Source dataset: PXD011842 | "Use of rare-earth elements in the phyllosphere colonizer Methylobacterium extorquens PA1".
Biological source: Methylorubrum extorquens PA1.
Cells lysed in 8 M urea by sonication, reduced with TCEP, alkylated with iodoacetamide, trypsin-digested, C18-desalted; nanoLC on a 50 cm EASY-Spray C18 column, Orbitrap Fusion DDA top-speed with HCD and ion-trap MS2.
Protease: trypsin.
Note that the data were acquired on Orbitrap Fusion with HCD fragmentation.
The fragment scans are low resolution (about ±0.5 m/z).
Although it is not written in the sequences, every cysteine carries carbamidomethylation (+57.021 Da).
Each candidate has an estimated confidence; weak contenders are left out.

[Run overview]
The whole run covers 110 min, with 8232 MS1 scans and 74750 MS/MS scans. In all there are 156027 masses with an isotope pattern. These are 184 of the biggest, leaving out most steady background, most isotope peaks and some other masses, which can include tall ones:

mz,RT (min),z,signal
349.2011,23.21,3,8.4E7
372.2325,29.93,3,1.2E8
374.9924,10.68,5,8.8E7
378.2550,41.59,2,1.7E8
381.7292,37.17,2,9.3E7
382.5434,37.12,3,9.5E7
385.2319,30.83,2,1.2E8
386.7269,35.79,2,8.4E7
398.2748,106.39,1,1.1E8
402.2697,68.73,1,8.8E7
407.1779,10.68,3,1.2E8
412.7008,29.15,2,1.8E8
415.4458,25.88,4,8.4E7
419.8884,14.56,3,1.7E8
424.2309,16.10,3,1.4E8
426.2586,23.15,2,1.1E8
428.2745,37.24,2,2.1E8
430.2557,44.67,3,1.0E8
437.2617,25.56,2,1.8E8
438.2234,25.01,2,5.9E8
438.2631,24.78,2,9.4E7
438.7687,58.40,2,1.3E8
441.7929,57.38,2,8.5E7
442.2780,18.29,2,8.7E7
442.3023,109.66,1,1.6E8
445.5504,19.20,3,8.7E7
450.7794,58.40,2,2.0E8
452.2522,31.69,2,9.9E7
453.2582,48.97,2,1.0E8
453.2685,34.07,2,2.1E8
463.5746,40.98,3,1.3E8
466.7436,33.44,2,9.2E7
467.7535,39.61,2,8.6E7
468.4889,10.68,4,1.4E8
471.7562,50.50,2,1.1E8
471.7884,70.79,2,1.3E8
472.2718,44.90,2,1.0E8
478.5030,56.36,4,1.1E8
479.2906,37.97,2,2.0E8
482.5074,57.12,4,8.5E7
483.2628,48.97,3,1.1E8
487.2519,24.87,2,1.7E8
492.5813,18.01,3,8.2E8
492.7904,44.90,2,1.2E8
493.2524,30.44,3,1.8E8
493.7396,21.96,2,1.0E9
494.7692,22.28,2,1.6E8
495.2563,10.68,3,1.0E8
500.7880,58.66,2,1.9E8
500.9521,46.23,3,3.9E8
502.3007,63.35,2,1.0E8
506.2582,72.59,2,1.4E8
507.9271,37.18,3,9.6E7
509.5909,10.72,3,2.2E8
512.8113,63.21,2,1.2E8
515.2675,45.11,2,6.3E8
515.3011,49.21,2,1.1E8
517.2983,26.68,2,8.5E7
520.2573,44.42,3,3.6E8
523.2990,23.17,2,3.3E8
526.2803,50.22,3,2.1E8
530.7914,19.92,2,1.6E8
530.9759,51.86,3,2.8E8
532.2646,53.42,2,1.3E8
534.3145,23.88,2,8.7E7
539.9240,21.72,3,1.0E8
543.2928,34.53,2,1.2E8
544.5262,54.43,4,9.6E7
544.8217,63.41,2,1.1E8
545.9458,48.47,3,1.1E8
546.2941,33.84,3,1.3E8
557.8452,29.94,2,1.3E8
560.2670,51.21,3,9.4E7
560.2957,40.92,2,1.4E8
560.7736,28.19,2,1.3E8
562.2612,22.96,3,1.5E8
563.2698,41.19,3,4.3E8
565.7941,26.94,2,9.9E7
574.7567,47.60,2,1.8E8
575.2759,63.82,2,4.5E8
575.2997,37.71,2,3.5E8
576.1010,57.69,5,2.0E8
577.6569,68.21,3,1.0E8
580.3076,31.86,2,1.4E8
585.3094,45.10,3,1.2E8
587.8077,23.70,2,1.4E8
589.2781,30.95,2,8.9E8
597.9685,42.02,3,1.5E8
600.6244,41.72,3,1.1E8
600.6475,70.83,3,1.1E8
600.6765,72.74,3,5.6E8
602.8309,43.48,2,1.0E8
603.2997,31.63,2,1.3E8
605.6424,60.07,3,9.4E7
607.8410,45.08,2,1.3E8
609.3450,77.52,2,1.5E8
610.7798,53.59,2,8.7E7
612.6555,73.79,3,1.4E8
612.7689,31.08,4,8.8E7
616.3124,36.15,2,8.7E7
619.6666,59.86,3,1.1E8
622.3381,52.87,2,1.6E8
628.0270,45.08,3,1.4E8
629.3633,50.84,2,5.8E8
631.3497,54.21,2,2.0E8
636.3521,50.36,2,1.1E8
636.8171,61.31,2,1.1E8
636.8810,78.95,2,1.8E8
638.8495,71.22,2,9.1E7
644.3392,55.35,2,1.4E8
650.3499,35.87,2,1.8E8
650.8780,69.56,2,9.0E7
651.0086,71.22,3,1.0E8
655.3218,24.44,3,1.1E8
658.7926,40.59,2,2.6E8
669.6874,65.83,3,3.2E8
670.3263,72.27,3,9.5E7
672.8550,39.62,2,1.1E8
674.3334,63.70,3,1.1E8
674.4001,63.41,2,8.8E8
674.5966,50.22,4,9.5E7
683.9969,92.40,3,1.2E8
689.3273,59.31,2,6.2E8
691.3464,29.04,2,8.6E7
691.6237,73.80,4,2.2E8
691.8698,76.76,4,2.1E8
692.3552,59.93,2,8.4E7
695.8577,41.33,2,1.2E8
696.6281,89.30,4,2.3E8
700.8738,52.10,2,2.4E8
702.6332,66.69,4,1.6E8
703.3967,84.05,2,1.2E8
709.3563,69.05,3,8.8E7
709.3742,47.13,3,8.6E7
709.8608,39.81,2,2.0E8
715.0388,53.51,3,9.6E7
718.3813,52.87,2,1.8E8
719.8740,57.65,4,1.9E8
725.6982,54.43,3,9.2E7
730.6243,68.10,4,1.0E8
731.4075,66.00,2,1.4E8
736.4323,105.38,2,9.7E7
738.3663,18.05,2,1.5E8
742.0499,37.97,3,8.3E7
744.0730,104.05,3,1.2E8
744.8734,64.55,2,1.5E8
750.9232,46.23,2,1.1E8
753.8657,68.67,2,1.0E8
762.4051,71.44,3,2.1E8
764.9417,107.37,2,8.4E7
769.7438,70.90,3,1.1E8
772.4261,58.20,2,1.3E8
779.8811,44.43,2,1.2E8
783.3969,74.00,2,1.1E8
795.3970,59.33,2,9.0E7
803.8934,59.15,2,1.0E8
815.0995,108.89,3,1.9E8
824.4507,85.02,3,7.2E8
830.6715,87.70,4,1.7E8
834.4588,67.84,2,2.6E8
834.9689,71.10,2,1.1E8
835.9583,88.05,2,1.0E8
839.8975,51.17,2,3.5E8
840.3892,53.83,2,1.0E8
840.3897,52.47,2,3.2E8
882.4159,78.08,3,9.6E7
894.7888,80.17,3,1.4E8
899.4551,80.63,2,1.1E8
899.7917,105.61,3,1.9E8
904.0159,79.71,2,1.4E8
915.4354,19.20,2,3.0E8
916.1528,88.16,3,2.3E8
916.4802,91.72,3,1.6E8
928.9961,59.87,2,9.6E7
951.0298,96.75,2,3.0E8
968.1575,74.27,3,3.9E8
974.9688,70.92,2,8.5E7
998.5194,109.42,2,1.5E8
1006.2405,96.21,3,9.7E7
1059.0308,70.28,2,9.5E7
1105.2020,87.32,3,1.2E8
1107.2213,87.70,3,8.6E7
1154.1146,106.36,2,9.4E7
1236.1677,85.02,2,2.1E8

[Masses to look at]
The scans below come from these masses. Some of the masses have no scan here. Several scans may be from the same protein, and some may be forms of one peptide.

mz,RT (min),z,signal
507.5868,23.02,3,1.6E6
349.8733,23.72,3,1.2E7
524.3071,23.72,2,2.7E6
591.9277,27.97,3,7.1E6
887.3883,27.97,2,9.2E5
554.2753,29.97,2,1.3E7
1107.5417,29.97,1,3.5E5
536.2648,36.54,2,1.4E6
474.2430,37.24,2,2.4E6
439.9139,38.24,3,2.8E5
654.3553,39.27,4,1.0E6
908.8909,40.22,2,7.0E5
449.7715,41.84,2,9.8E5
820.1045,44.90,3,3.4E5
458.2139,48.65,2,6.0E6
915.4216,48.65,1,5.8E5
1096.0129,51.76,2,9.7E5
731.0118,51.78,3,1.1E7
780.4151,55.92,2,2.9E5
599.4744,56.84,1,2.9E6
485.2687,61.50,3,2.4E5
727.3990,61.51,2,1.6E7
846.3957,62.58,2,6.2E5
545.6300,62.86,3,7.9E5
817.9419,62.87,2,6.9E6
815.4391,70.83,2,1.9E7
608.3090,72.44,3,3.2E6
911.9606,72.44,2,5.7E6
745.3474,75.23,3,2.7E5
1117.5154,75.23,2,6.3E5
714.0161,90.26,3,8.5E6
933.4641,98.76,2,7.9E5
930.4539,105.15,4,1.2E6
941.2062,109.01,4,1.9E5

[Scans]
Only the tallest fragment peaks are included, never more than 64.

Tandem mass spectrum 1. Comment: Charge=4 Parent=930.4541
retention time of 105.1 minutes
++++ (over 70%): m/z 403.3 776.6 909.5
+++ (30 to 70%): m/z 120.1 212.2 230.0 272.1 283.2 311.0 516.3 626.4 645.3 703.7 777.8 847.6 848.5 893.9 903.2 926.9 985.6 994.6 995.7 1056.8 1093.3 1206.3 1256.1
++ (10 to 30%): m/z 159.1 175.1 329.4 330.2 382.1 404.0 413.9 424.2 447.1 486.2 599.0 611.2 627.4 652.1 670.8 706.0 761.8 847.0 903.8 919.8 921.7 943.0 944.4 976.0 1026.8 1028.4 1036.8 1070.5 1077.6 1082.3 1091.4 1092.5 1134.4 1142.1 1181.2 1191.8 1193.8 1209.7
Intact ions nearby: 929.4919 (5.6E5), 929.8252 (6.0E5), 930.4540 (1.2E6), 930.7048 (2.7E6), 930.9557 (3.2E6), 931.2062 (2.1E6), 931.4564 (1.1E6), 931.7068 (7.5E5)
What each peak is: 175.1 -> y1+; 272.1 -> y2+; 403.3 -> y3+; 516.3 -> y4+; 645.3 -> y5+; 776.6 -> y6+; 847.6 -> y7+; 994.6 -> y8+; 1209.7 -> y10+; 1093.3 -> y30+++; 230.0 -> b3+; 626.4 -> b7+; 1142.1 -> b22++; 1206.3 -> b24++; 909.5 -> b27+++; 212.2 -> b3-H2O+; 424.2 -> b5-H2O+ or y7++; 1077.6 -> b21++ or y9-H2O+; 120.1 -> imm. F; 995.7 -> y8+ isotope
Possible identities:
  GATVIAIMDPYGHEDELKAAAEAGVNTFAMELMPR 0.99

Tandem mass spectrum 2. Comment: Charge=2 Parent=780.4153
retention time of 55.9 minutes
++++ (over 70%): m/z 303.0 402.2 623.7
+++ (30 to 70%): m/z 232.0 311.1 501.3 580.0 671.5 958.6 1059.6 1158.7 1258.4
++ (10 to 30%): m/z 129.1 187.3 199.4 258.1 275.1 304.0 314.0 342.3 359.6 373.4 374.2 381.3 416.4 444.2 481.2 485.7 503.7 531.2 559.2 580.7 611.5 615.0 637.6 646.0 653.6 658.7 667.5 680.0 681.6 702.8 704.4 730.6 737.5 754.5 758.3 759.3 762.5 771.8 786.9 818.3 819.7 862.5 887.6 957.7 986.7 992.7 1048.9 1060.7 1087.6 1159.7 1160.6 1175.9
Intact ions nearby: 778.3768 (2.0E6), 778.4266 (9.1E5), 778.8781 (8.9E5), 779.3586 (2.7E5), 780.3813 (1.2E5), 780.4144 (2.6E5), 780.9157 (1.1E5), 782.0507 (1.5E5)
What each peak is: 416.4 -> y4+; 671.5 -> y6+; 887.6 -> y8+; 958.6 -> y9+; 1059.6 -> y10+; 1158.7 -> y11+; 580.0 -> y11++; 232.0 -> b2+; 303.0 -> b3+; 402.2 -> b4+; 501.3 -> b5+; 129.1 -> y1-H2O+; 1060.7 -> y10+ isotope; 1159.7 -> y11+ isotope
Possible identities:
  (carb)-MGAVVTATDVRPATK 0.85

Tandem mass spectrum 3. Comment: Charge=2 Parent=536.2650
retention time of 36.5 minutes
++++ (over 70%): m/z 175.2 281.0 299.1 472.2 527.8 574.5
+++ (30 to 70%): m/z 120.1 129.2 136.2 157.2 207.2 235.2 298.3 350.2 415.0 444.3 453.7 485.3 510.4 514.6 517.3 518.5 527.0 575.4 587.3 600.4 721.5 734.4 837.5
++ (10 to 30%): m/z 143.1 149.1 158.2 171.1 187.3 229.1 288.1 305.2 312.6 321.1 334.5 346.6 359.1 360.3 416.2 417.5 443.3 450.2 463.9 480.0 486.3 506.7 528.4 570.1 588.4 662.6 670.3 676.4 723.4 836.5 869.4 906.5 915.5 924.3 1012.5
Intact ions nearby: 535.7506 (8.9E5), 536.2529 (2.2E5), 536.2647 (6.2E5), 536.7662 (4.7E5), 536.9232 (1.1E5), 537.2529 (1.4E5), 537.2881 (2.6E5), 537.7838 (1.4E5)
What each peak is: 175.2 -> y1+; 485.3 -> y3+; 600.4 -> y4+; 415.0 -> y6++; 915.5 -> y7+; 472.2 -> b4+; 587.3 -> b5+; 734.4 -> b6+; 157.2 -> y1-H2O+; 321.1 -> y2-NH3+; 129.2 -> a1+; 527.0 -> parent-H2O++; 120.1 -> imm. F; 136.2 -> imm. Y; 486.3 -> y3+ isotope; 588.4 -> b5+ isotope
Possible identities:
  RSLDDFYR 0.99

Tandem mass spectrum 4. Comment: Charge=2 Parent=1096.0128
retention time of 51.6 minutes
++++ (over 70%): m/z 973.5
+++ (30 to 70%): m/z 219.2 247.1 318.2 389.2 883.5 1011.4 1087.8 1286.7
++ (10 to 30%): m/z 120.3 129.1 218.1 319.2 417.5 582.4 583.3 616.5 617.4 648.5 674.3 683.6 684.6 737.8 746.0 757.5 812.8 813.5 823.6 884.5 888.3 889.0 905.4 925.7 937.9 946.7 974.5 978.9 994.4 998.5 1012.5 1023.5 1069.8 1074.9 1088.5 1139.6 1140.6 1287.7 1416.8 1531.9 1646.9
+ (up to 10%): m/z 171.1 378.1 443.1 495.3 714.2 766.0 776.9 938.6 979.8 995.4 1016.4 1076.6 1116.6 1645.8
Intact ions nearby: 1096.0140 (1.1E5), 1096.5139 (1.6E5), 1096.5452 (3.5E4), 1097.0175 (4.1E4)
What each peak is: 218.1 -> y2+; 495.3 -> y5+; 582.4 -> y6+; 683.6 -> y7+; 883.5 -> y9+; 1011.4 -> y10+; 1139.6 -> y11+; 1286.7 -> y12+; 766.0 -> y14++; 1645.8 -> y15+; 823.6 -> y15++; 247.1 -> b2+; 318.2 -> b3+; 417.5 -> b4+; 905.4 -> b8+; 129.1 -> y1-H2O+; 994.4 -> y10-NH3+; 219.2 -> a2+; 389.2 -> a4+; 884.5 -> y9+ isotope; 995.4 -> y10-NH3+ isotope; 1012.5 -> y10+ isotope; 1287.7 -> y12+ isotope
Possible identities:
  FVAVEDDEFKQAETSGGYAK 0.99

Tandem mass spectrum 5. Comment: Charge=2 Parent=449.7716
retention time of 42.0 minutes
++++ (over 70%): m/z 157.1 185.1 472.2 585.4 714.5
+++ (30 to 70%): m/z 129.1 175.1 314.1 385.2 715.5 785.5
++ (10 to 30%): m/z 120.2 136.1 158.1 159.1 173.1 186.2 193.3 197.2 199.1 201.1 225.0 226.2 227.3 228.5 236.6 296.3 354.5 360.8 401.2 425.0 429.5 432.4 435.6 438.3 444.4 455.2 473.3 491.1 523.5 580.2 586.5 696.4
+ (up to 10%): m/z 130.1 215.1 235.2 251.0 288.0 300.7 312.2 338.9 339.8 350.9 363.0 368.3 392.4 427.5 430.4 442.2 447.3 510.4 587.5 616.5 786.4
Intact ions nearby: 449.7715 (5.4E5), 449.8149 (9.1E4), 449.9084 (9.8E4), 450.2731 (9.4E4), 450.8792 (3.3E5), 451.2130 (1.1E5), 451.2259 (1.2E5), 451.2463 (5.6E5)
What each peak is: 175.1 -> y1+; 385.2 -> y3+; 472.2 -> y4+; 236.6 -> y4++; 585.4 -> y5+; 714.5 -> y6+; 785.5 -> y7+; 185.1 -> b2+; 314.1 -> b3+; 157.1 -> a2+; 696.4 -> y6-H2O+ or a7+; 473.3 -> y4+ isotope; 586.5 -> y5+ isotope; 715.5 -> y6+ isotope; 786.4 -> y7+ isotope
Possible identities:
  LAEISPIR 0.99

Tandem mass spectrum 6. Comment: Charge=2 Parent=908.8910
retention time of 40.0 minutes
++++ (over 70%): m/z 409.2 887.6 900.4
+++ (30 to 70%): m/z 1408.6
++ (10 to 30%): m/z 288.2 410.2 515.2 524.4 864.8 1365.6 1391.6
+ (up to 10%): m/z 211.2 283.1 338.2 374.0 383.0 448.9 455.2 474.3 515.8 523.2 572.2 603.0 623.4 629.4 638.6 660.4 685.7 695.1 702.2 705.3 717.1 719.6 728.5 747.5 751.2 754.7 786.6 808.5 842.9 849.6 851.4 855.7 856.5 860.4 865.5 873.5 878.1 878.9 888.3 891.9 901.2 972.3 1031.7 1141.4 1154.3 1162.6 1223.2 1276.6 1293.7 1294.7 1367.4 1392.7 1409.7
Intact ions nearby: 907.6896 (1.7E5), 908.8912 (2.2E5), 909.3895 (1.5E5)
What each peak is: 409.2 -> y3+; 524.4 -> y4+; 873.5 -> y7+; 515.2 -> y8++; 623.4 -> y10++; 808.5 -> y14++; 572.2 -> b6+; 1293.7 -> b12+; 1408.6 -> b13+; 864.8 -> b15++; 1276.6 -> b12-NH3+; 1391.6 -> b13-NH3+; 410.2 -> y3+ isotope; 1294.7 -> b12+ isotope; 1392.7 -> b13-NH3+ isotope; 1409.7 -> b13+ isotope
Possible identities:
  (carb)-ASGSPETDRAYDDYRA 0.85

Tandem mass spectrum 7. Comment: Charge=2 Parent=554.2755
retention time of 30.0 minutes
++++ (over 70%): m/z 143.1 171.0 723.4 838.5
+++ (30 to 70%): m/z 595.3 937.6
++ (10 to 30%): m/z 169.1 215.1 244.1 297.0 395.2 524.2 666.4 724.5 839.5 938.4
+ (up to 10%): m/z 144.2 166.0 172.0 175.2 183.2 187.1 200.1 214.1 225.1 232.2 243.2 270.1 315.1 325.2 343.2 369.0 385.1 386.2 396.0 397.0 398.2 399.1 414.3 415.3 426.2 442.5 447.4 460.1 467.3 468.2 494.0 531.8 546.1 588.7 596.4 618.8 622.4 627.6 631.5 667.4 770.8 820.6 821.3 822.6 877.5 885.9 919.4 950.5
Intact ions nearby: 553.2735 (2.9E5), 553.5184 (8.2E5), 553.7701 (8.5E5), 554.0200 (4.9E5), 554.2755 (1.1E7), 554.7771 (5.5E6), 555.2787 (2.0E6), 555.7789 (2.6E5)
What each peak is: 175.2 -> y1+; 232.2 -> y2+; 395.2 -> y3+; 524.2 -> y4+; 595.3 -> y5+; 666.4 -> y6+; 723.4 -> y7+; 838.5 -> y8+; 937.6 -> y9+; 171.0 -> b2+; 215.1 -> y2-NH3+; 919.4 -> y9-H2O+; 143.1 -> a2+; 414.3 -> a5+; 396.0 -> y3+ isotope; 596.4 -> y5+ isotope; 667.4 -> y6+ isotope; 724.5 -> y7+ isotope; 839.5 -> y8+ isotope; 938.4 -> y9+ isotope
Possible identities:
  AVVDGAAEYGR 0.99

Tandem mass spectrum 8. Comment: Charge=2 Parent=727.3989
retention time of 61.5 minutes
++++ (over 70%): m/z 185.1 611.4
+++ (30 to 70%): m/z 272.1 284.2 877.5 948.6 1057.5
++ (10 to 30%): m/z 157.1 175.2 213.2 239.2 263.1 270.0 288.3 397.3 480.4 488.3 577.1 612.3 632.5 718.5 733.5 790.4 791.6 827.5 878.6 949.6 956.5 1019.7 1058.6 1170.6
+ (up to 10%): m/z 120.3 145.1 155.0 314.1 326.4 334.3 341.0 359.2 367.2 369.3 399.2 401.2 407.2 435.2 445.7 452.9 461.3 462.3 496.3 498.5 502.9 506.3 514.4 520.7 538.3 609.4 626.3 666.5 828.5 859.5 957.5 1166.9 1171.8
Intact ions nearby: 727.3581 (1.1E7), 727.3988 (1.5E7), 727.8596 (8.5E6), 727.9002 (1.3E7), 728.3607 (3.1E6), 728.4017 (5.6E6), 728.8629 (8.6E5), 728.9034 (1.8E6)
What each peak is: 175.2 -> y1+; 272.1 -> y2+; 401.2 -> y3+; 514.4 -> y4+; 611.4 -> y5+; 827.5 -> y7+; 956.5 -> y8+; 1057.5 -> y9+; 1170.6 -> y10+; 185.1 -> b2+; 284.2 -> b3+; 397.3 -> b4+; 498.5 -> b5+; 496.3 -> y4-H2O+; 480.4 -> b5-H2O+; 609.4 -> b6-H2O+; 369.3 -> a4+; 157.1 -> a2+ or y1-H2O+; 718.5 -> parent-H2O++; 612.3 -> y5+ isotope; 828.5 -> y7+ isotope; 957.5 -> y8+ isotope; 1058.6 -> y9+ isotope; 1171.8 -> y10+ isotope
Possible identities:
  IAVLTETDPIEPR 0.99

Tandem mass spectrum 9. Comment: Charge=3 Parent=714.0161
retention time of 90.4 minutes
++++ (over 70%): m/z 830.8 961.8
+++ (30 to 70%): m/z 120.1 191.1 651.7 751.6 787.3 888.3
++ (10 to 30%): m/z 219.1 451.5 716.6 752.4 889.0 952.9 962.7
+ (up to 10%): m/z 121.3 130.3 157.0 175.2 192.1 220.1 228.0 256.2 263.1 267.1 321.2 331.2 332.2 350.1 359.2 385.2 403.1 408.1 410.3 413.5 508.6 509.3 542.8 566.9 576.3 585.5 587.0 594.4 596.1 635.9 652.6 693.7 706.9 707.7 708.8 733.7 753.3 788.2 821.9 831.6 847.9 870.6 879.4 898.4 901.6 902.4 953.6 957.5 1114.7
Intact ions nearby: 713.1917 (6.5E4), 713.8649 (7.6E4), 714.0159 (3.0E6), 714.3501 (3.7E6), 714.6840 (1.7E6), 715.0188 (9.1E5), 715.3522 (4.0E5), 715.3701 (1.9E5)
What each peak is: 175.2 -> y1+; 331.2 -> y2+; 901.6 -> y8+; 451.5 -> y8++; 508.6 -> y9++; 651.7 -> y12++; 751.6 -> y14++; 787.3 -> y15++; 830.8 -> y16++; 888.3 -> y17++; 961.8 -> y18++; 219.1 -> b2+; 191.1 -> a2+; 952.9 -> y18-NH3++ or y18-H2O++; 120.1 -> imm. F
Possible identities:
  AFFDSAAEGLDDLAGSIERR 0.99

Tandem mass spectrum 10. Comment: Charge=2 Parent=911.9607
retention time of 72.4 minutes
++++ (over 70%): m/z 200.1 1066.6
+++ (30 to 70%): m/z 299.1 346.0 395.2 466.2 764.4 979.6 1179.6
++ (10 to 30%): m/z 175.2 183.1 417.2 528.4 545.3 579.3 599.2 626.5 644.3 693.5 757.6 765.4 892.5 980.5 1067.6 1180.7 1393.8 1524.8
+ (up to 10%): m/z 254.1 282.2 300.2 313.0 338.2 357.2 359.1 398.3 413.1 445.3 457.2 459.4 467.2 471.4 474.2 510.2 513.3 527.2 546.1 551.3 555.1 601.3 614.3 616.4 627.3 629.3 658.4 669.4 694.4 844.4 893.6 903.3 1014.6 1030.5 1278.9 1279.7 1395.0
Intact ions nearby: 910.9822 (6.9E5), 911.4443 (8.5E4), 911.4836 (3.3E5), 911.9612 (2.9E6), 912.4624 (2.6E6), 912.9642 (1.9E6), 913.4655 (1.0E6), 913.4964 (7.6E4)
What each peak is: 175.2 -> y1+; 338.2 -> y2+; 395.2 -> y3+; 466.2 -> y4+; 579.3 -> y5+; 693.5 -> y6+; 764.4 -> y7+; 892.5 -> y8+; 979.6 -> y9+; 1066.6 -> y10+; 1179.6 -> y11+; 1393.8 -> y13+; 1524.8 -> y14+; 200.1 -> b2+; 299.1 -> b3+; 545.3 -> b5+; 644.3 -> b6+; 757.6 -> b7+; 844.4 -> b8+; 183.1 -> b2-NH3+; 282.2 -> b3-NH3+; 413.1 -> b4-NH3+; 527.2 -> b5-H2O+; 528.4 -> b5-NH3+; 626.5 -> b6-H2O+; 616.4 -> a6+; 467.2 -> y4+ isotope; 546.1 -> b5+ isotope; 694.4 -> y6+ isotope; 765.4 -> y7+ isotope; 893.6 -> y8+ isotope; 980.5 -> y9+ isotope; 1067.6 -> y10+ isotope; 1180.7 -> y11+ isotope; 1395.0 -> y13+ isotope
Possible identities:
  AQVMDVLSSQANLAGYR 0.99

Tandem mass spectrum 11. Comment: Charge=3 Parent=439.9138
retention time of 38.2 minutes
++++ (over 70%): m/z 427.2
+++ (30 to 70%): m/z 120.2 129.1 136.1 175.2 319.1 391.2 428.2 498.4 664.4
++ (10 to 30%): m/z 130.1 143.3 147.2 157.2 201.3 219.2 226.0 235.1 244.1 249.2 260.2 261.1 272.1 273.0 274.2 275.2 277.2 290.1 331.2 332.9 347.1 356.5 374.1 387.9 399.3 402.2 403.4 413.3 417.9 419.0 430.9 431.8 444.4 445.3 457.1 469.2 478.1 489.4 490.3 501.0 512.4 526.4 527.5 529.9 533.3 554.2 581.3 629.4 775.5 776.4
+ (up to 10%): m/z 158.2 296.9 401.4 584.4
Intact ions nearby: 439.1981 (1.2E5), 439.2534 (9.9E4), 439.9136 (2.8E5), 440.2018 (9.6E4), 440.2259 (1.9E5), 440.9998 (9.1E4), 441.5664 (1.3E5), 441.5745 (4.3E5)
What each peak is: 147.2 -> y1+; 260.2 -> y2+; 331.2 -> y3+; 402.2 -> y4+; 664.4 -> y6+; 332.9 -> y6++; 581.3 -> y12++; 427.2 -> b5+; 526.4 -> b6+; 529.9 -> b11++; 399.3 -> a5+; 129.1 -> a1+ or y1-H2O+; 120.2 -> imm. F; 428.2 -> b5+ isotope
Possible identities:
  RVGGGVQDFAAIK 0.99

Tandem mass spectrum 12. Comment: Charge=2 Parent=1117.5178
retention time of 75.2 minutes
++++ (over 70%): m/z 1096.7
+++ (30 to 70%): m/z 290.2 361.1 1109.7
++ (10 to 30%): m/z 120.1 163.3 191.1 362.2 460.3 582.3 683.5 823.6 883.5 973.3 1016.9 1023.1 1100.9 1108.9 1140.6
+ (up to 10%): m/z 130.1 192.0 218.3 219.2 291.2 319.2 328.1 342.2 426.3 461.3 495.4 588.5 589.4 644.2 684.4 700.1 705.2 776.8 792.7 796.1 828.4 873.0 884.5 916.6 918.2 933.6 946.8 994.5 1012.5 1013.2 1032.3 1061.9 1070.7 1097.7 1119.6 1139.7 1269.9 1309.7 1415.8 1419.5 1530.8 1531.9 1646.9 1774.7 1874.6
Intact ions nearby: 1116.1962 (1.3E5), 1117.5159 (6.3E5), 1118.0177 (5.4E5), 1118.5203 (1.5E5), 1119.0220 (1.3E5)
Relative to scan 4, the neutral mass is about 43.01 Da heavier. Recurring here: scan 4's y2+, y5+, y6+, y7+, y9+, y11+ and y15++. Shifted by that mass: scan 4's b2+ to 290.2, b3+ to 361.1, b4+ to 460.3.
What each peak is: 218.3 -> y2+; 495.4 -> y5+; 582.3 -> y6+; 683.5 -> y7+; 883.5 -> y9+; 1139.7 -> y11+; 1415.8 -> y13+; 1530.8 -> y14+; 823.6 -> y15++; 1774.7 -> y16+; 973.3 -> y18++; 191.1 -> b1+; 290.2 -> b2+; 361.1 -> b3+; 460.3 -> b4+; 589.4 -> b5+; 130.1 -> y1-NH3+; 994.5 -> y10-NH3+; 163.3 -> a1+; 1108.9 -> parent-H2O++; 120.1 -> imm. F; 684.4 -> y7+ isotope; 884.5 -> y9+ isotope; 1531.9 -> y14+ isotope
Possible identities:
  (carb)-FVAVEDDEFKQAETSGGYAK 0.90

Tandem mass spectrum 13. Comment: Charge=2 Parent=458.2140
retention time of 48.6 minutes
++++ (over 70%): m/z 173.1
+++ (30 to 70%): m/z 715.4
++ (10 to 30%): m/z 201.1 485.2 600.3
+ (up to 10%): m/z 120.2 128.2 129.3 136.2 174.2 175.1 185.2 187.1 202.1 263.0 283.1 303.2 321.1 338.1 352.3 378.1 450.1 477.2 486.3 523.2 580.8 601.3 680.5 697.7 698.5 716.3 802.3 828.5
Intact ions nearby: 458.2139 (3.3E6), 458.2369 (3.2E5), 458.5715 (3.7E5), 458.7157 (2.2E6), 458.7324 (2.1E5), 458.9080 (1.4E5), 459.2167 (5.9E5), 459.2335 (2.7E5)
Against scan 3, the neutral mass is about 156.10 Da lighter. Shared peaks include that scan's y1+, y3+ and y4+.
What each peak is: 175.1 -> y1+; 338.1 -> y2+; 485.2 -> y3+; 600.3 -> y4+; 715.4 -> y5+; 201.1 -> b2+; 321.1 -> y2-NH3+; 173.1 -> a2+; 120.2 -> imm. F; 136.2 -> imm. Y; 486.3 -> y3+ isotope; 601.3 -> y4+ isotope; 716.3 -> y5+ isotope
Possible identities:
  SLDDFYR 0.99

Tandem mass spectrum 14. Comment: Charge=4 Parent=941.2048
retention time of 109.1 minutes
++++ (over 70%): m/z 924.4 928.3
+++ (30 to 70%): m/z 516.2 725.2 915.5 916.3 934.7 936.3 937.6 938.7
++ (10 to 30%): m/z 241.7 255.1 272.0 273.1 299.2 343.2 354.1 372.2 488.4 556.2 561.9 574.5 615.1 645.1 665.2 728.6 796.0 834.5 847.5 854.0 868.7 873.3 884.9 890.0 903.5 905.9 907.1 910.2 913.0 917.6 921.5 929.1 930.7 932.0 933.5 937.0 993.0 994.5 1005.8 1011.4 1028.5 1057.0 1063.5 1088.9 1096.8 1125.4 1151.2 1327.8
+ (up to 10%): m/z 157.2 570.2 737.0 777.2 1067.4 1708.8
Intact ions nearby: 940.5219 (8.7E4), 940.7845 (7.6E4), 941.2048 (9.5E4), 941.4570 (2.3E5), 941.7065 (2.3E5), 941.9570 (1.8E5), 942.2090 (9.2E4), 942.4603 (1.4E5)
What each peak is: 272.0 -> y2+; 516.2 -> y4+; 645.1 -> y5+; 847.5 -> y7+; 994.5 -> y8+; 372.2 -> b4+; 556.2 -> b6+; 915.5 -> b9+; 928.3 -> b17++; 1063.5 -> b20++; 354.1 -> b4-H2O+; 255.1 -> b3-H2O+ or y2-NH3+; 890.0 -> y17++ or b26+++; 937.0 -> parent-H2O++++
Possible identities:
  (carb)-GATVIAIMDPYGHEDELKAAAEAGVNTFAMELMPR 0.35

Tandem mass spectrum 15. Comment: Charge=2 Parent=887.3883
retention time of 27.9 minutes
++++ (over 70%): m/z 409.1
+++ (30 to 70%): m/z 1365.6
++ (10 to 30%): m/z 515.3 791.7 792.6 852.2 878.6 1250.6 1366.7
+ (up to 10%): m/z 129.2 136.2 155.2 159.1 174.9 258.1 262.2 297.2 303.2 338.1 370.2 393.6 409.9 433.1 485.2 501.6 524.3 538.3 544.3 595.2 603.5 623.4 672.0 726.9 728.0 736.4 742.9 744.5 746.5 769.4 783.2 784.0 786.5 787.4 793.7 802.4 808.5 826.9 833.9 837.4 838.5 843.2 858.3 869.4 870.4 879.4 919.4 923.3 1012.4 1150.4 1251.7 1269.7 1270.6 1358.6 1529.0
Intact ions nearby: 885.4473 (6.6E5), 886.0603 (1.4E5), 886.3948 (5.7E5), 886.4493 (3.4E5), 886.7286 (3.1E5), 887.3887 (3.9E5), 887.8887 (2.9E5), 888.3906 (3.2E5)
Relative to scan 6, the neutral mass is about 43.01 Da lighter. Recurring here: that scan's y3+, y4+, y8++, y10++ and y14++. Moved by the same mass: that scan's b12+ to 1250.6, b13+ to 1365.6.
What each peak is: 409.1 -> y3+; 524.3 -> y4+; 802.4 -> y6+; 515.3 -> y8++; 623.4 -> y10++; 736.4 -> y12++; 808.5 -> y14++; 852.2 -> y15++; 159.1 -> b2+; 303.2 -> b4+; 1250.6 -> b12+; 1365.6 -> b13+; 1012.4 -> y8-NH3+; 878.6 -> parent-H2O++; 136.2 -> imm. Y; 1251.7 -> b12+ isotope; 1366.7 -> b13+ isotope
Possible identities:
  ASGSPETDRAYDDYRA 0.99

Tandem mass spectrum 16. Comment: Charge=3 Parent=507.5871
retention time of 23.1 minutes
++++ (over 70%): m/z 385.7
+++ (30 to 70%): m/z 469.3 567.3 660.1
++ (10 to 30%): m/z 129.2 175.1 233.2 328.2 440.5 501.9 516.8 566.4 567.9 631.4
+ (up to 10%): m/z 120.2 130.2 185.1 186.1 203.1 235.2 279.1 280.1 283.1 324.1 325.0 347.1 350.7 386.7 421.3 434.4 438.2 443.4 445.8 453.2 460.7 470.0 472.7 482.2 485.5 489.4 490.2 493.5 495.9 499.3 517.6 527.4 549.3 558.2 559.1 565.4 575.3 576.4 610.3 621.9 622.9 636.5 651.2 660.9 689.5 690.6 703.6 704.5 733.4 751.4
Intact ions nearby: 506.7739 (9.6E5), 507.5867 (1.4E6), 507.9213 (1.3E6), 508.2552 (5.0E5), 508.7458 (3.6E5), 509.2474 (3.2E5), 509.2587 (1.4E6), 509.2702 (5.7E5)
What each peak is: 499.3 -> y4+; 328.2 -> y5++; 385.7 -> y6++; 516.8 -> y8++; 567.3 -> y9++; 631.4 -> y10++; 660.1 -> y11++; 440.5 -> y11+++; 469.3 -> y12+++; 203.1 -> b2+; 489.4 -> b5+; 636.5 -> b6+; 751.4 -> b7+; 175.1 -> y1+ or a2+; 501.9 -> parent-H2O+++; 120.2 -> imm. F
Possible identities:
  DSGKTFDDRPNIR 0.99

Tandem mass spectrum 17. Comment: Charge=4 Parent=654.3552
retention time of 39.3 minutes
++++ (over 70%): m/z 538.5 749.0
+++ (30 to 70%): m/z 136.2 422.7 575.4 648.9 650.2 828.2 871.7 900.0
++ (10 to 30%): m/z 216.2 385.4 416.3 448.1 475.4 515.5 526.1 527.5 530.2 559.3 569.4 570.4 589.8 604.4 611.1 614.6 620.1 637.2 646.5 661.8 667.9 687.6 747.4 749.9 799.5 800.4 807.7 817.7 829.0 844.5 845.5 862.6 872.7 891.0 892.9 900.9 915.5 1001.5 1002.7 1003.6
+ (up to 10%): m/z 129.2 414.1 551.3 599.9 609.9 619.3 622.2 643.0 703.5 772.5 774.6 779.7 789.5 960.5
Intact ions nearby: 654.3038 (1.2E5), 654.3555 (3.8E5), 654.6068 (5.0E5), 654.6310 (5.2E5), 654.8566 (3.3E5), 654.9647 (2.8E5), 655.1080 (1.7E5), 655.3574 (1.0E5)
What each peak is: 475.4 -> y5+; 604.4 -> y6+; 703.5 -> y7+; 960.5 -> y9+; 538.5 -> y15+++; 915.5 -> y17++; 1001.5 -> y19++; 416.3 -> b4+; 515.5 -> b5+; 614.6 -> b6+; 1002.7 -> b10+; 828.2 -> b16++; 892.9 -> b17++; 129.2 -> a1+ or y1-H2O+; 650.2 -> parent-H2O++++; 1003.6 -> b10+ isotope
Possible identities:
  RMGAVVTATDVRPATKEQVESLGAK 0.99

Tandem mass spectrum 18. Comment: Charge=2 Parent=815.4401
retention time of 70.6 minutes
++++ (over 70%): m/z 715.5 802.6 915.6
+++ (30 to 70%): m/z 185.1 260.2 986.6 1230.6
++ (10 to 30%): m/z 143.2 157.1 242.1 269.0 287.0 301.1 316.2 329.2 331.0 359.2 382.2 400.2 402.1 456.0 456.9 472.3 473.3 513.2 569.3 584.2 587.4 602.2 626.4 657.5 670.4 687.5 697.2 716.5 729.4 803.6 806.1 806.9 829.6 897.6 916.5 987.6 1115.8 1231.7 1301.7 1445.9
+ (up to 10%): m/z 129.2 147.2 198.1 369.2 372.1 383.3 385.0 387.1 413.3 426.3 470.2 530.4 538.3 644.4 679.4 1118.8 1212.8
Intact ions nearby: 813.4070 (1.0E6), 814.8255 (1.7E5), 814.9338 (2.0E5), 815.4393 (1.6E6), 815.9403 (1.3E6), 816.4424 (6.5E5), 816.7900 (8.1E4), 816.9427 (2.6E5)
What each peak is: 147.2 -> y1+; 260.2 -> y2+; 359.2 -> y3+; 472.3 -> y4+; 587.4 -> y5+; 715.5 -> y7+; 802.6 -> y8+; 402.1 -> y8++; 915.6 -> y9+; 986.6 -> y10+; 1115.8 -> y11+; 1230.6 -> y12+; 1301.7 -> y13+; 1445.9 -> y15+; 185.1 -> b2+; 242.1 -> b3+; 329.2 -> b4+; 400.2 -> b5+; 644.4 -> b7+; 129.2 -> y1-H2O+; 1212.8 -> y12-H2O+; 382.2 -> b5-H2O+; 626.4 -> b7-H2O+; 157.1 -> a2+; 301.1 -> a4+; 897.6 -> y9-H2O+ or b10-H2O+; 716.5 -> y7+ isotope; 803.6 -> y8+ isotope; 916.5 -> y9+ isotope; 987.6 -> y10+ isotope; 1231.7 -> y12+ isotope
Possible identities:
  IAGSADEALSGADLVLK 0.99

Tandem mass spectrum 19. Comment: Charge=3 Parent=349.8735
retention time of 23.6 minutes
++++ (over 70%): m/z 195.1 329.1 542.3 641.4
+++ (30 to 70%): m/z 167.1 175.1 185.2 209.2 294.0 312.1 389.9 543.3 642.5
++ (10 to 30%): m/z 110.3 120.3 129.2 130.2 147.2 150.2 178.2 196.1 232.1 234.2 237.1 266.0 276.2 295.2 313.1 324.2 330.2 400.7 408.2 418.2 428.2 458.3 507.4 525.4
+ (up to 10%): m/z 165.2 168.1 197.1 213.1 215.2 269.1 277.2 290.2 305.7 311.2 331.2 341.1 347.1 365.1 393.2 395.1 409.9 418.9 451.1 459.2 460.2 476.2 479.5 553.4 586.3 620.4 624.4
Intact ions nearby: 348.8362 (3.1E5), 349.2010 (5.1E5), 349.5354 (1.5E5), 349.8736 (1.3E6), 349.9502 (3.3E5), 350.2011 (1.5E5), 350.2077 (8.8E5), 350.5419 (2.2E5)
What each peak is: 175.1 -> y1+; 232.1 -> y2+; 329.1 -> y3+; 165.2 -> y3++; 428.2 -> y4+; 542.3 -> y5+; 641.4 -> y6+; 389.9 -> y7++; 418.2 -> y8++; 213.1 -> b2+; 620.4 -> b6+; 185.2 -> a2+; 311.2 -> y3-H2O+ or b6++
Possible identities:
  IVGHVNVPGR 0.99

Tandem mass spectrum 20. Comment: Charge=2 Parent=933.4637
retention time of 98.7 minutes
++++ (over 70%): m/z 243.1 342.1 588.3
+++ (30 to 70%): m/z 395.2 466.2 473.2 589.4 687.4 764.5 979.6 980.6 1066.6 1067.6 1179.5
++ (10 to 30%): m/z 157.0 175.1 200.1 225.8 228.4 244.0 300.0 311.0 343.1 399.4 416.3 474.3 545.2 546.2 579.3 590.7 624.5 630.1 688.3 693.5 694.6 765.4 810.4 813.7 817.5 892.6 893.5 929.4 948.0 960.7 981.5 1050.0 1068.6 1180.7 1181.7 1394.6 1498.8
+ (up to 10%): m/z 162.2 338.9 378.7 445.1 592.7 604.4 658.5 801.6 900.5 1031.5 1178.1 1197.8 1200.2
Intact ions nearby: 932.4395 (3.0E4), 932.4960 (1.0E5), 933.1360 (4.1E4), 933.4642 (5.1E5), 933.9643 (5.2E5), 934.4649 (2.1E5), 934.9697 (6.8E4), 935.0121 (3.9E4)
Compared with scan 10, this peptide measures about 43.01 Da heavier. Shared peaks include that scan's y4+, y5+, y6+, y7+, y8+, y9+, y10+ and y11+. Shifted by that mass: that scan's b2+ to 243.1, b3+ to 342.1, b5+ to 588.3, b6+ to 687.4.
What each peak is: 175.1 -> y1+; 395.2 -> y3+; 466.2 -> y4+; 579.3 -> y5+; 693.5 -> y6+; 764.5 -> y7+; 892.6 -> y8+; 979.6 -> y9+; 1066.6 -> y10+; 1179.5 -> y11+; 590.7 -> y11++; 243.1 -> b2+; 342.1 -> b3+; 473.2 -> b4+; 588.3 -> b5+; 687.4 -> b6+; 445.1 -> a4+; 474.3 -> b4+ isotope; 589.4 -> b5+ isotope; 765.4 -> y7+ isotope; 980.6 -> y9+ isotope; 1067.6 -> y10+ isotope; 1180.7 -> y11+ isotope
Possible identities:
  (carb)-AQVMDVLSSQANLAGYR 0.90

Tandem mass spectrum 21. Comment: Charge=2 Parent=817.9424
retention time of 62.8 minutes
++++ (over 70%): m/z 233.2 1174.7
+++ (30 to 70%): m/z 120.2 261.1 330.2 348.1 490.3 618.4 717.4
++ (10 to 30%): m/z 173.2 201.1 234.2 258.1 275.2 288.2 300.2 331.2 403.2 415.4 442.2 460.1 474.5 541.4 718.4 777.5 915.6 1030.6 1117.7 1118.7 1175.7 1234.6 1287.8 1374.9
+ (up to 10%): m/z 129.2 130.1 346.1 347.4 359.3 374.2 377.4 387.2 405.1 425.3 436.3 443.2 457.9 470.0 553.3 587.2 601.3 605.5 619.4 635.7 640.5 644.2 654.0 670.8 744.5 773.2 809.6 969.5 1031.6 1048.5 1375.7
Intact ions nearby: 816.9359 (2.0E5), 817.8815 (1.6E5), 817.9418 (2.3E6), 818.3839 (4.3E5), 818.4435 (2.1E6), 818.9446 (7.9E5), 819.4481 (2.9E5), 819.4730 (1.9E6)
What each peak is: 275.2 -> y3+; 346.1 -> y4+; 403.2 -> y5+; 490.3 -> y6+; 618.4 -> y7+; 717.4 -> y8+; 359.3 -> y8++; 915.6 -> y10+; 1030.6 -> y11+; 1117.7 -> y12+; 1174.7 -> y13+; 1287.8 -> y14+; 1374.9 -> y15+; 744.5 -> y16++; 261.1 -> b2+; 348.1 -> b3+; 605.5 -> b6+; 129.2 -> y1-H2O+; 201.1 -> y2-NH3+; 258.1 -> y3-NH3+; 601.3 -> y7-NH3+; 330.2 -> b3-H2O+; 587.2 -> b6-H2O+; 233.2 -> a2+; 619.4 -> y7+ isotope; 718.4 -> y8+ isotope; 1031.6 -> y11+ isotope; 1118.7 -> y12+ isotope; 1175.7 -> y13+ isotope; 1375.7 -> y15+ isotope
Possible identities:
  FISLGSDVVVQSGAGAK 0.99

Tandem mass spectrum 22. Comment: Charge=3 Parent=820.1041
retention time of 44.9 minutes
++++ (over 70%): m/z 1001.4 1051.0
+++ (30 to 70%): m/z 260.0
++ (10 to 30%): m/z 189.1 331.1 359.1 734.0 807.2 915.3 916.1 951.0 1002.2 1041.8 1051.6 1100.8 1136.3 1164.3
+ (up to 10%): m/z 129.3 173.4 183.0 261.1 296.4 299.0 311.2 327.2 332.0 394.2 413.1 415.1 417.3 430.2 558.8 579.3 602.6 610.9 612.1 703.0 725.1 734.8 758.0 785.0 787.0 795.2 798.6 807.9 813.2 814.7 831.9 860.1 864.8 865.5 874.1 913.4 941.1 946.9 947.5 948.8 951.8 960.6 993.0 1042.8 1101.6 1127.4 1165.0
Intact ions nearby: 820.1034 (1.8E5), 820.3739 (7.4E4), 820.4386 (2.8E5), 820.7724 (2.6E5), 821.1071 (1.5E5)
Against scan 17, this peptide measures about 156.10 Da lighter. Recurring here: scan 17's y9+, y17++ and y19++. Shifted by that mass: scan 17's b4+ to 260.0 (b3+ here), b5+ to 359.1 (b4+ here).
What each peak is: 960.6 -> y9+; 807.2 -> y15++; 915.3 -> y17++; 951.0 -> y18++; 1001.4 -> y19++; 1051.0 -> y20++; 734.0 -> y21+++; 1164.3 -> y23++; 189.1 -> b2+; 260.0 -> b3+; 359.1 -> b4+; 1041.8 -> y20-H2O++; 331.1 -> a4+
Possible identities:
  MGAVVTATDVRPATKEQVESLGAK 0.99

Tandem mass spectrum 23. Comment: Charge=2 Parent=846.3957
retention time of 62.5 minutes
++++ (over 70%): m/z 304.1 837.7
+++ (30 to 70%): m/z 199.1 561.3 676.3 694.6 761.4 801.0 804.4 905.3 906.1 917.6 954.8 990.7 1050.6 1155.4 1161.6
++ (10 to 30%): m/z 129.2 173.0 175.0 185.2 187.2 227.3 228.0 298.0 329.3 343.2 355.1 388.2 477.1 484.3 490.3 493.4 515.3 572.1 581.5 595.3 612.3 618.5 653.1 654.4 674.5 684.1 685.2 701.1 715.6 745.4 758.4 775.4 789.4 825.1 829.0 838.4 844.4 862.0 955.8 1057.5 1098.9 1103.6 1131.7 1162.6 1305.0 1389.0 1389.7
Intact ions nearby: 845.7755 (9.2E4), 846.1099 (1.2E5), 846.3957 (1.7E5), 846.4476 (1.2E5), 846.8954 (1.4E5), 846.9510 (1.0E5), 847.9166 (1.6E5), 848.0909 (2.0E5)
What each peak is: 175.0 -> y1+; 304.1 -> y2+; 490.3 -> y4+; 561.3 -> y5+; 676.3 -> y6+; 804.4 -> y7+; 917.6 -> y8+; 1103.6 -> y9+; 653.1 -> y11++; 789.4 -> y13++; 388.2 -> b3+; 775.4 -> b6+; 758.4 -> b6-NH3+; 837.7 -> parent-H2O++
Possible identities:
  NCLSNWLKDAADER 0.98

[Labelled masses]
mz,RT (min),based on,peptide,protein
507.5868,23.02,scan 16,DSGKTFDDRPNIR,Uncharacterized protein (A0A1P8QWA0)
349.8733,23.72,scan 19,IVGHVNVPGR,NAD(P) transhydrogenase subunit alpha part 1 (A0AAX3WBF7)
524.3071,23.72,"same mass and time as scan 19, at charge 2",IVGHVNVPGR,NAD(P) transhydrogenase subunit alpha part 1 (A0AAX3WBF7)
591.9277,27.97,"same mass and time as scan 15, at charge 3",ASGSPETDRAYDDYRA,Uncharacterized protein (A0A1P8QWA0)
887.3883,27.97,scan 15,ASGSPETDRAYDDYRA,Uncharacterized protein (A0A1P8QWA0)
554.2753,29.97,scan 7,AVVDGAAEYGR,NAD(P) transhydrogenase subunit alpha part 1 (A0AAX3WBF7)
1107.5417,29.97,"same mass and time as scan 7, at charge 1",AVVDGAAEYGR,NAD(P) transhydrogenase subunit alpha part 1 (A0AAX3WBF7)
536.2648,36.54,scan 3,RSLDDFYR,Uncharacterized protein (A0A1P8QWA0)
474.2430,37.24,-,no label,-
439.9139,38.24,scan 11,RVGGGVQDFAAIK,Phage major capsid protein (A0AAX3WIW1)
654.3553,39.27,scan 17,RMGAVVTATDVRPATKEQVESLGAK,NAD(P) transhydrogenase subunit alpha part 1 (A0AAX3WBF7)
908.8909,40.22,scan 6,(carb)-ASGSPETDRAYDDYRA,Uncharacterized protein (A0A1P8QWA0)
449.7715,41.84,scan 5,LAEISPIR,Phage major capsid protein (A0AAX3WIW1)
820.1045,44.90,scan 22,MGAVVTATDVRPATKEQVESLGAK,NAD(P) transhydrogenase subunit alpha part 1 (A0AAX3WBF7)
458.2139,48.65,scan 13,SLDDFYR,Uncharacterized protein (A0A1P8QWA0)
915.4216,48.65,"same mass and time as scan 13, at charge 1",SLDDFYR,Uncharacterized protein (A0A1P8QWA0)
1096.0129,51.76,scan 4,FVAVEDDEFKQAETSGGYAK,NAD(P) transhydrogenase subunit alpha part 1 (A0AAX3WBF7)
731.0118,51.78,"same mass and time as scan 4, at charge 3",FVAVEDDEFKQAETSGGYAK,NAD(P) transhydrogenase subunit alpha part 1 (A0AAX3WBF7)
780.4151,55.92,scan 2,(carb)-MGAVVTATDVRPATK,NAD(P) transhydrogenase subunit alpha part 1 (A0AAX3WBF7)
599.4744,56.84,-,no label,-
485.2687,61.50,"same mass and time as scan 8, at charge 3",IAVLTETDPIEPR,NAD(P) transhydrogenase subunit alpha part 1 (A0AAX3WBF7)
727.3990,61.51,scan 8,IAVLTETDPIEPR,NAD(P) transhydrogenase subunit alpha part 1 (A0AAX3WBF7)
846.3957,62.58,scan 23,NCLSNWLKDAADER,DUF1244 domain-containing protein (A0AAX3W9R0)
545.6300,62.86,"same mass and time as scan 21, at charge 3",FISLGSDVVVQSGAGAK,NAD(P) transhydrogenase subunit alpha part 1 (A0AAX3WBF7)
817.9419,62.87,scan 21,FISLGSDVVVQSGAGAK,NAD(P) transhydrogenase subunit alpha part 1 (A0AAX3WBF7)
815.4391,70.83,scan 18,IAGSADEALSGADLVLK,NAD(P) transhydrogenase subunit alpha part 1 (A0AAX3WBF7)
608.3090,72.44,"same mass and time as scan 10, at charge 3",AQVMDVLSSQANLAGYR,NAD(P) transhydrogenase subunit alpha part 1 (A0AAX3WBF7)
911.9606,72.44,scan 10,AQVMDVLSSQANLAGYR,NAD(P) transhydrogenase subunit alpha part 1 (A0AAX3WBF7)
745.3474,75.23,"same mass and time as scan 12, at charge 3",(carb)-FVAVEDDEFKQAETSGGYAK,NAD(P) transhydrogenase subunit alpha part 1 (A0AAX3WBF7)
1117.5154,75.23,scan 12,(carb)-FVAVEDDEFKQAETSGGYAK,NAD(P) transhydrogenase subunit alpha part 1 (A0AAX3WBF7)
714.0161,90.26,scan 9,AFFDSAAEGLDDLAGSIERR,Uncharacterized protein (A0A1P8QWA0)
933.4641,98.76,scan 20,(carb)-AQVMDVLSSQANLAGYR,NAD(P) transhydrogenase subunit alpha part 1 (A0AAX3WBF7)
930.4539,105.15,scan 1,GATVIAIMDPYGHEDELKAAAEAGVNTFAMELMPR,NAD(P) transhydrogenase subunit alpha part 1 (A0AAX3WBF7)
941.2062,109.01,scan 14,(carb)-GATVIAIMDPYGHEDELKAAAEAGVNTFAMELMPR (only a guess),"NAD(P) transhydrogenase subunit alpha part 1 (A0AAX3WBF7), if the peptide is right"

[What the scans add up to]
- Scans 1, 2, 4, 7, 8, 10, 12, 17, 18, 19, 20, 21 and 22: 11 peptides of NAD(P) transhydrogenase subunit alpha part 1 (KEC54_15500, A0AAX3WBF7, Methylorubrum extorquens). These scans cover residues 3-15, 26-42, 57-73, 88-122, 126-153, 188-232 and 313-322 of its 379 residues. Scan 14 may belong here too.
- Scans 3, 6, 9, 13, 15 and 16: 5 peptides of Uncharacterized protein (TK0001_4452, A0A1P8QWA0, Methylorubrum extorquens). These scans cover residues 75-114 and 144-159 of its 159 residues.
- Scans 5 and 11: 2 peptides of Phage major capsid protein (KEC54_08325, A0AAX3WIW1, Methylorubrum extorquens). These scans cover residues 151-158 and 404-416 of its 421 residues.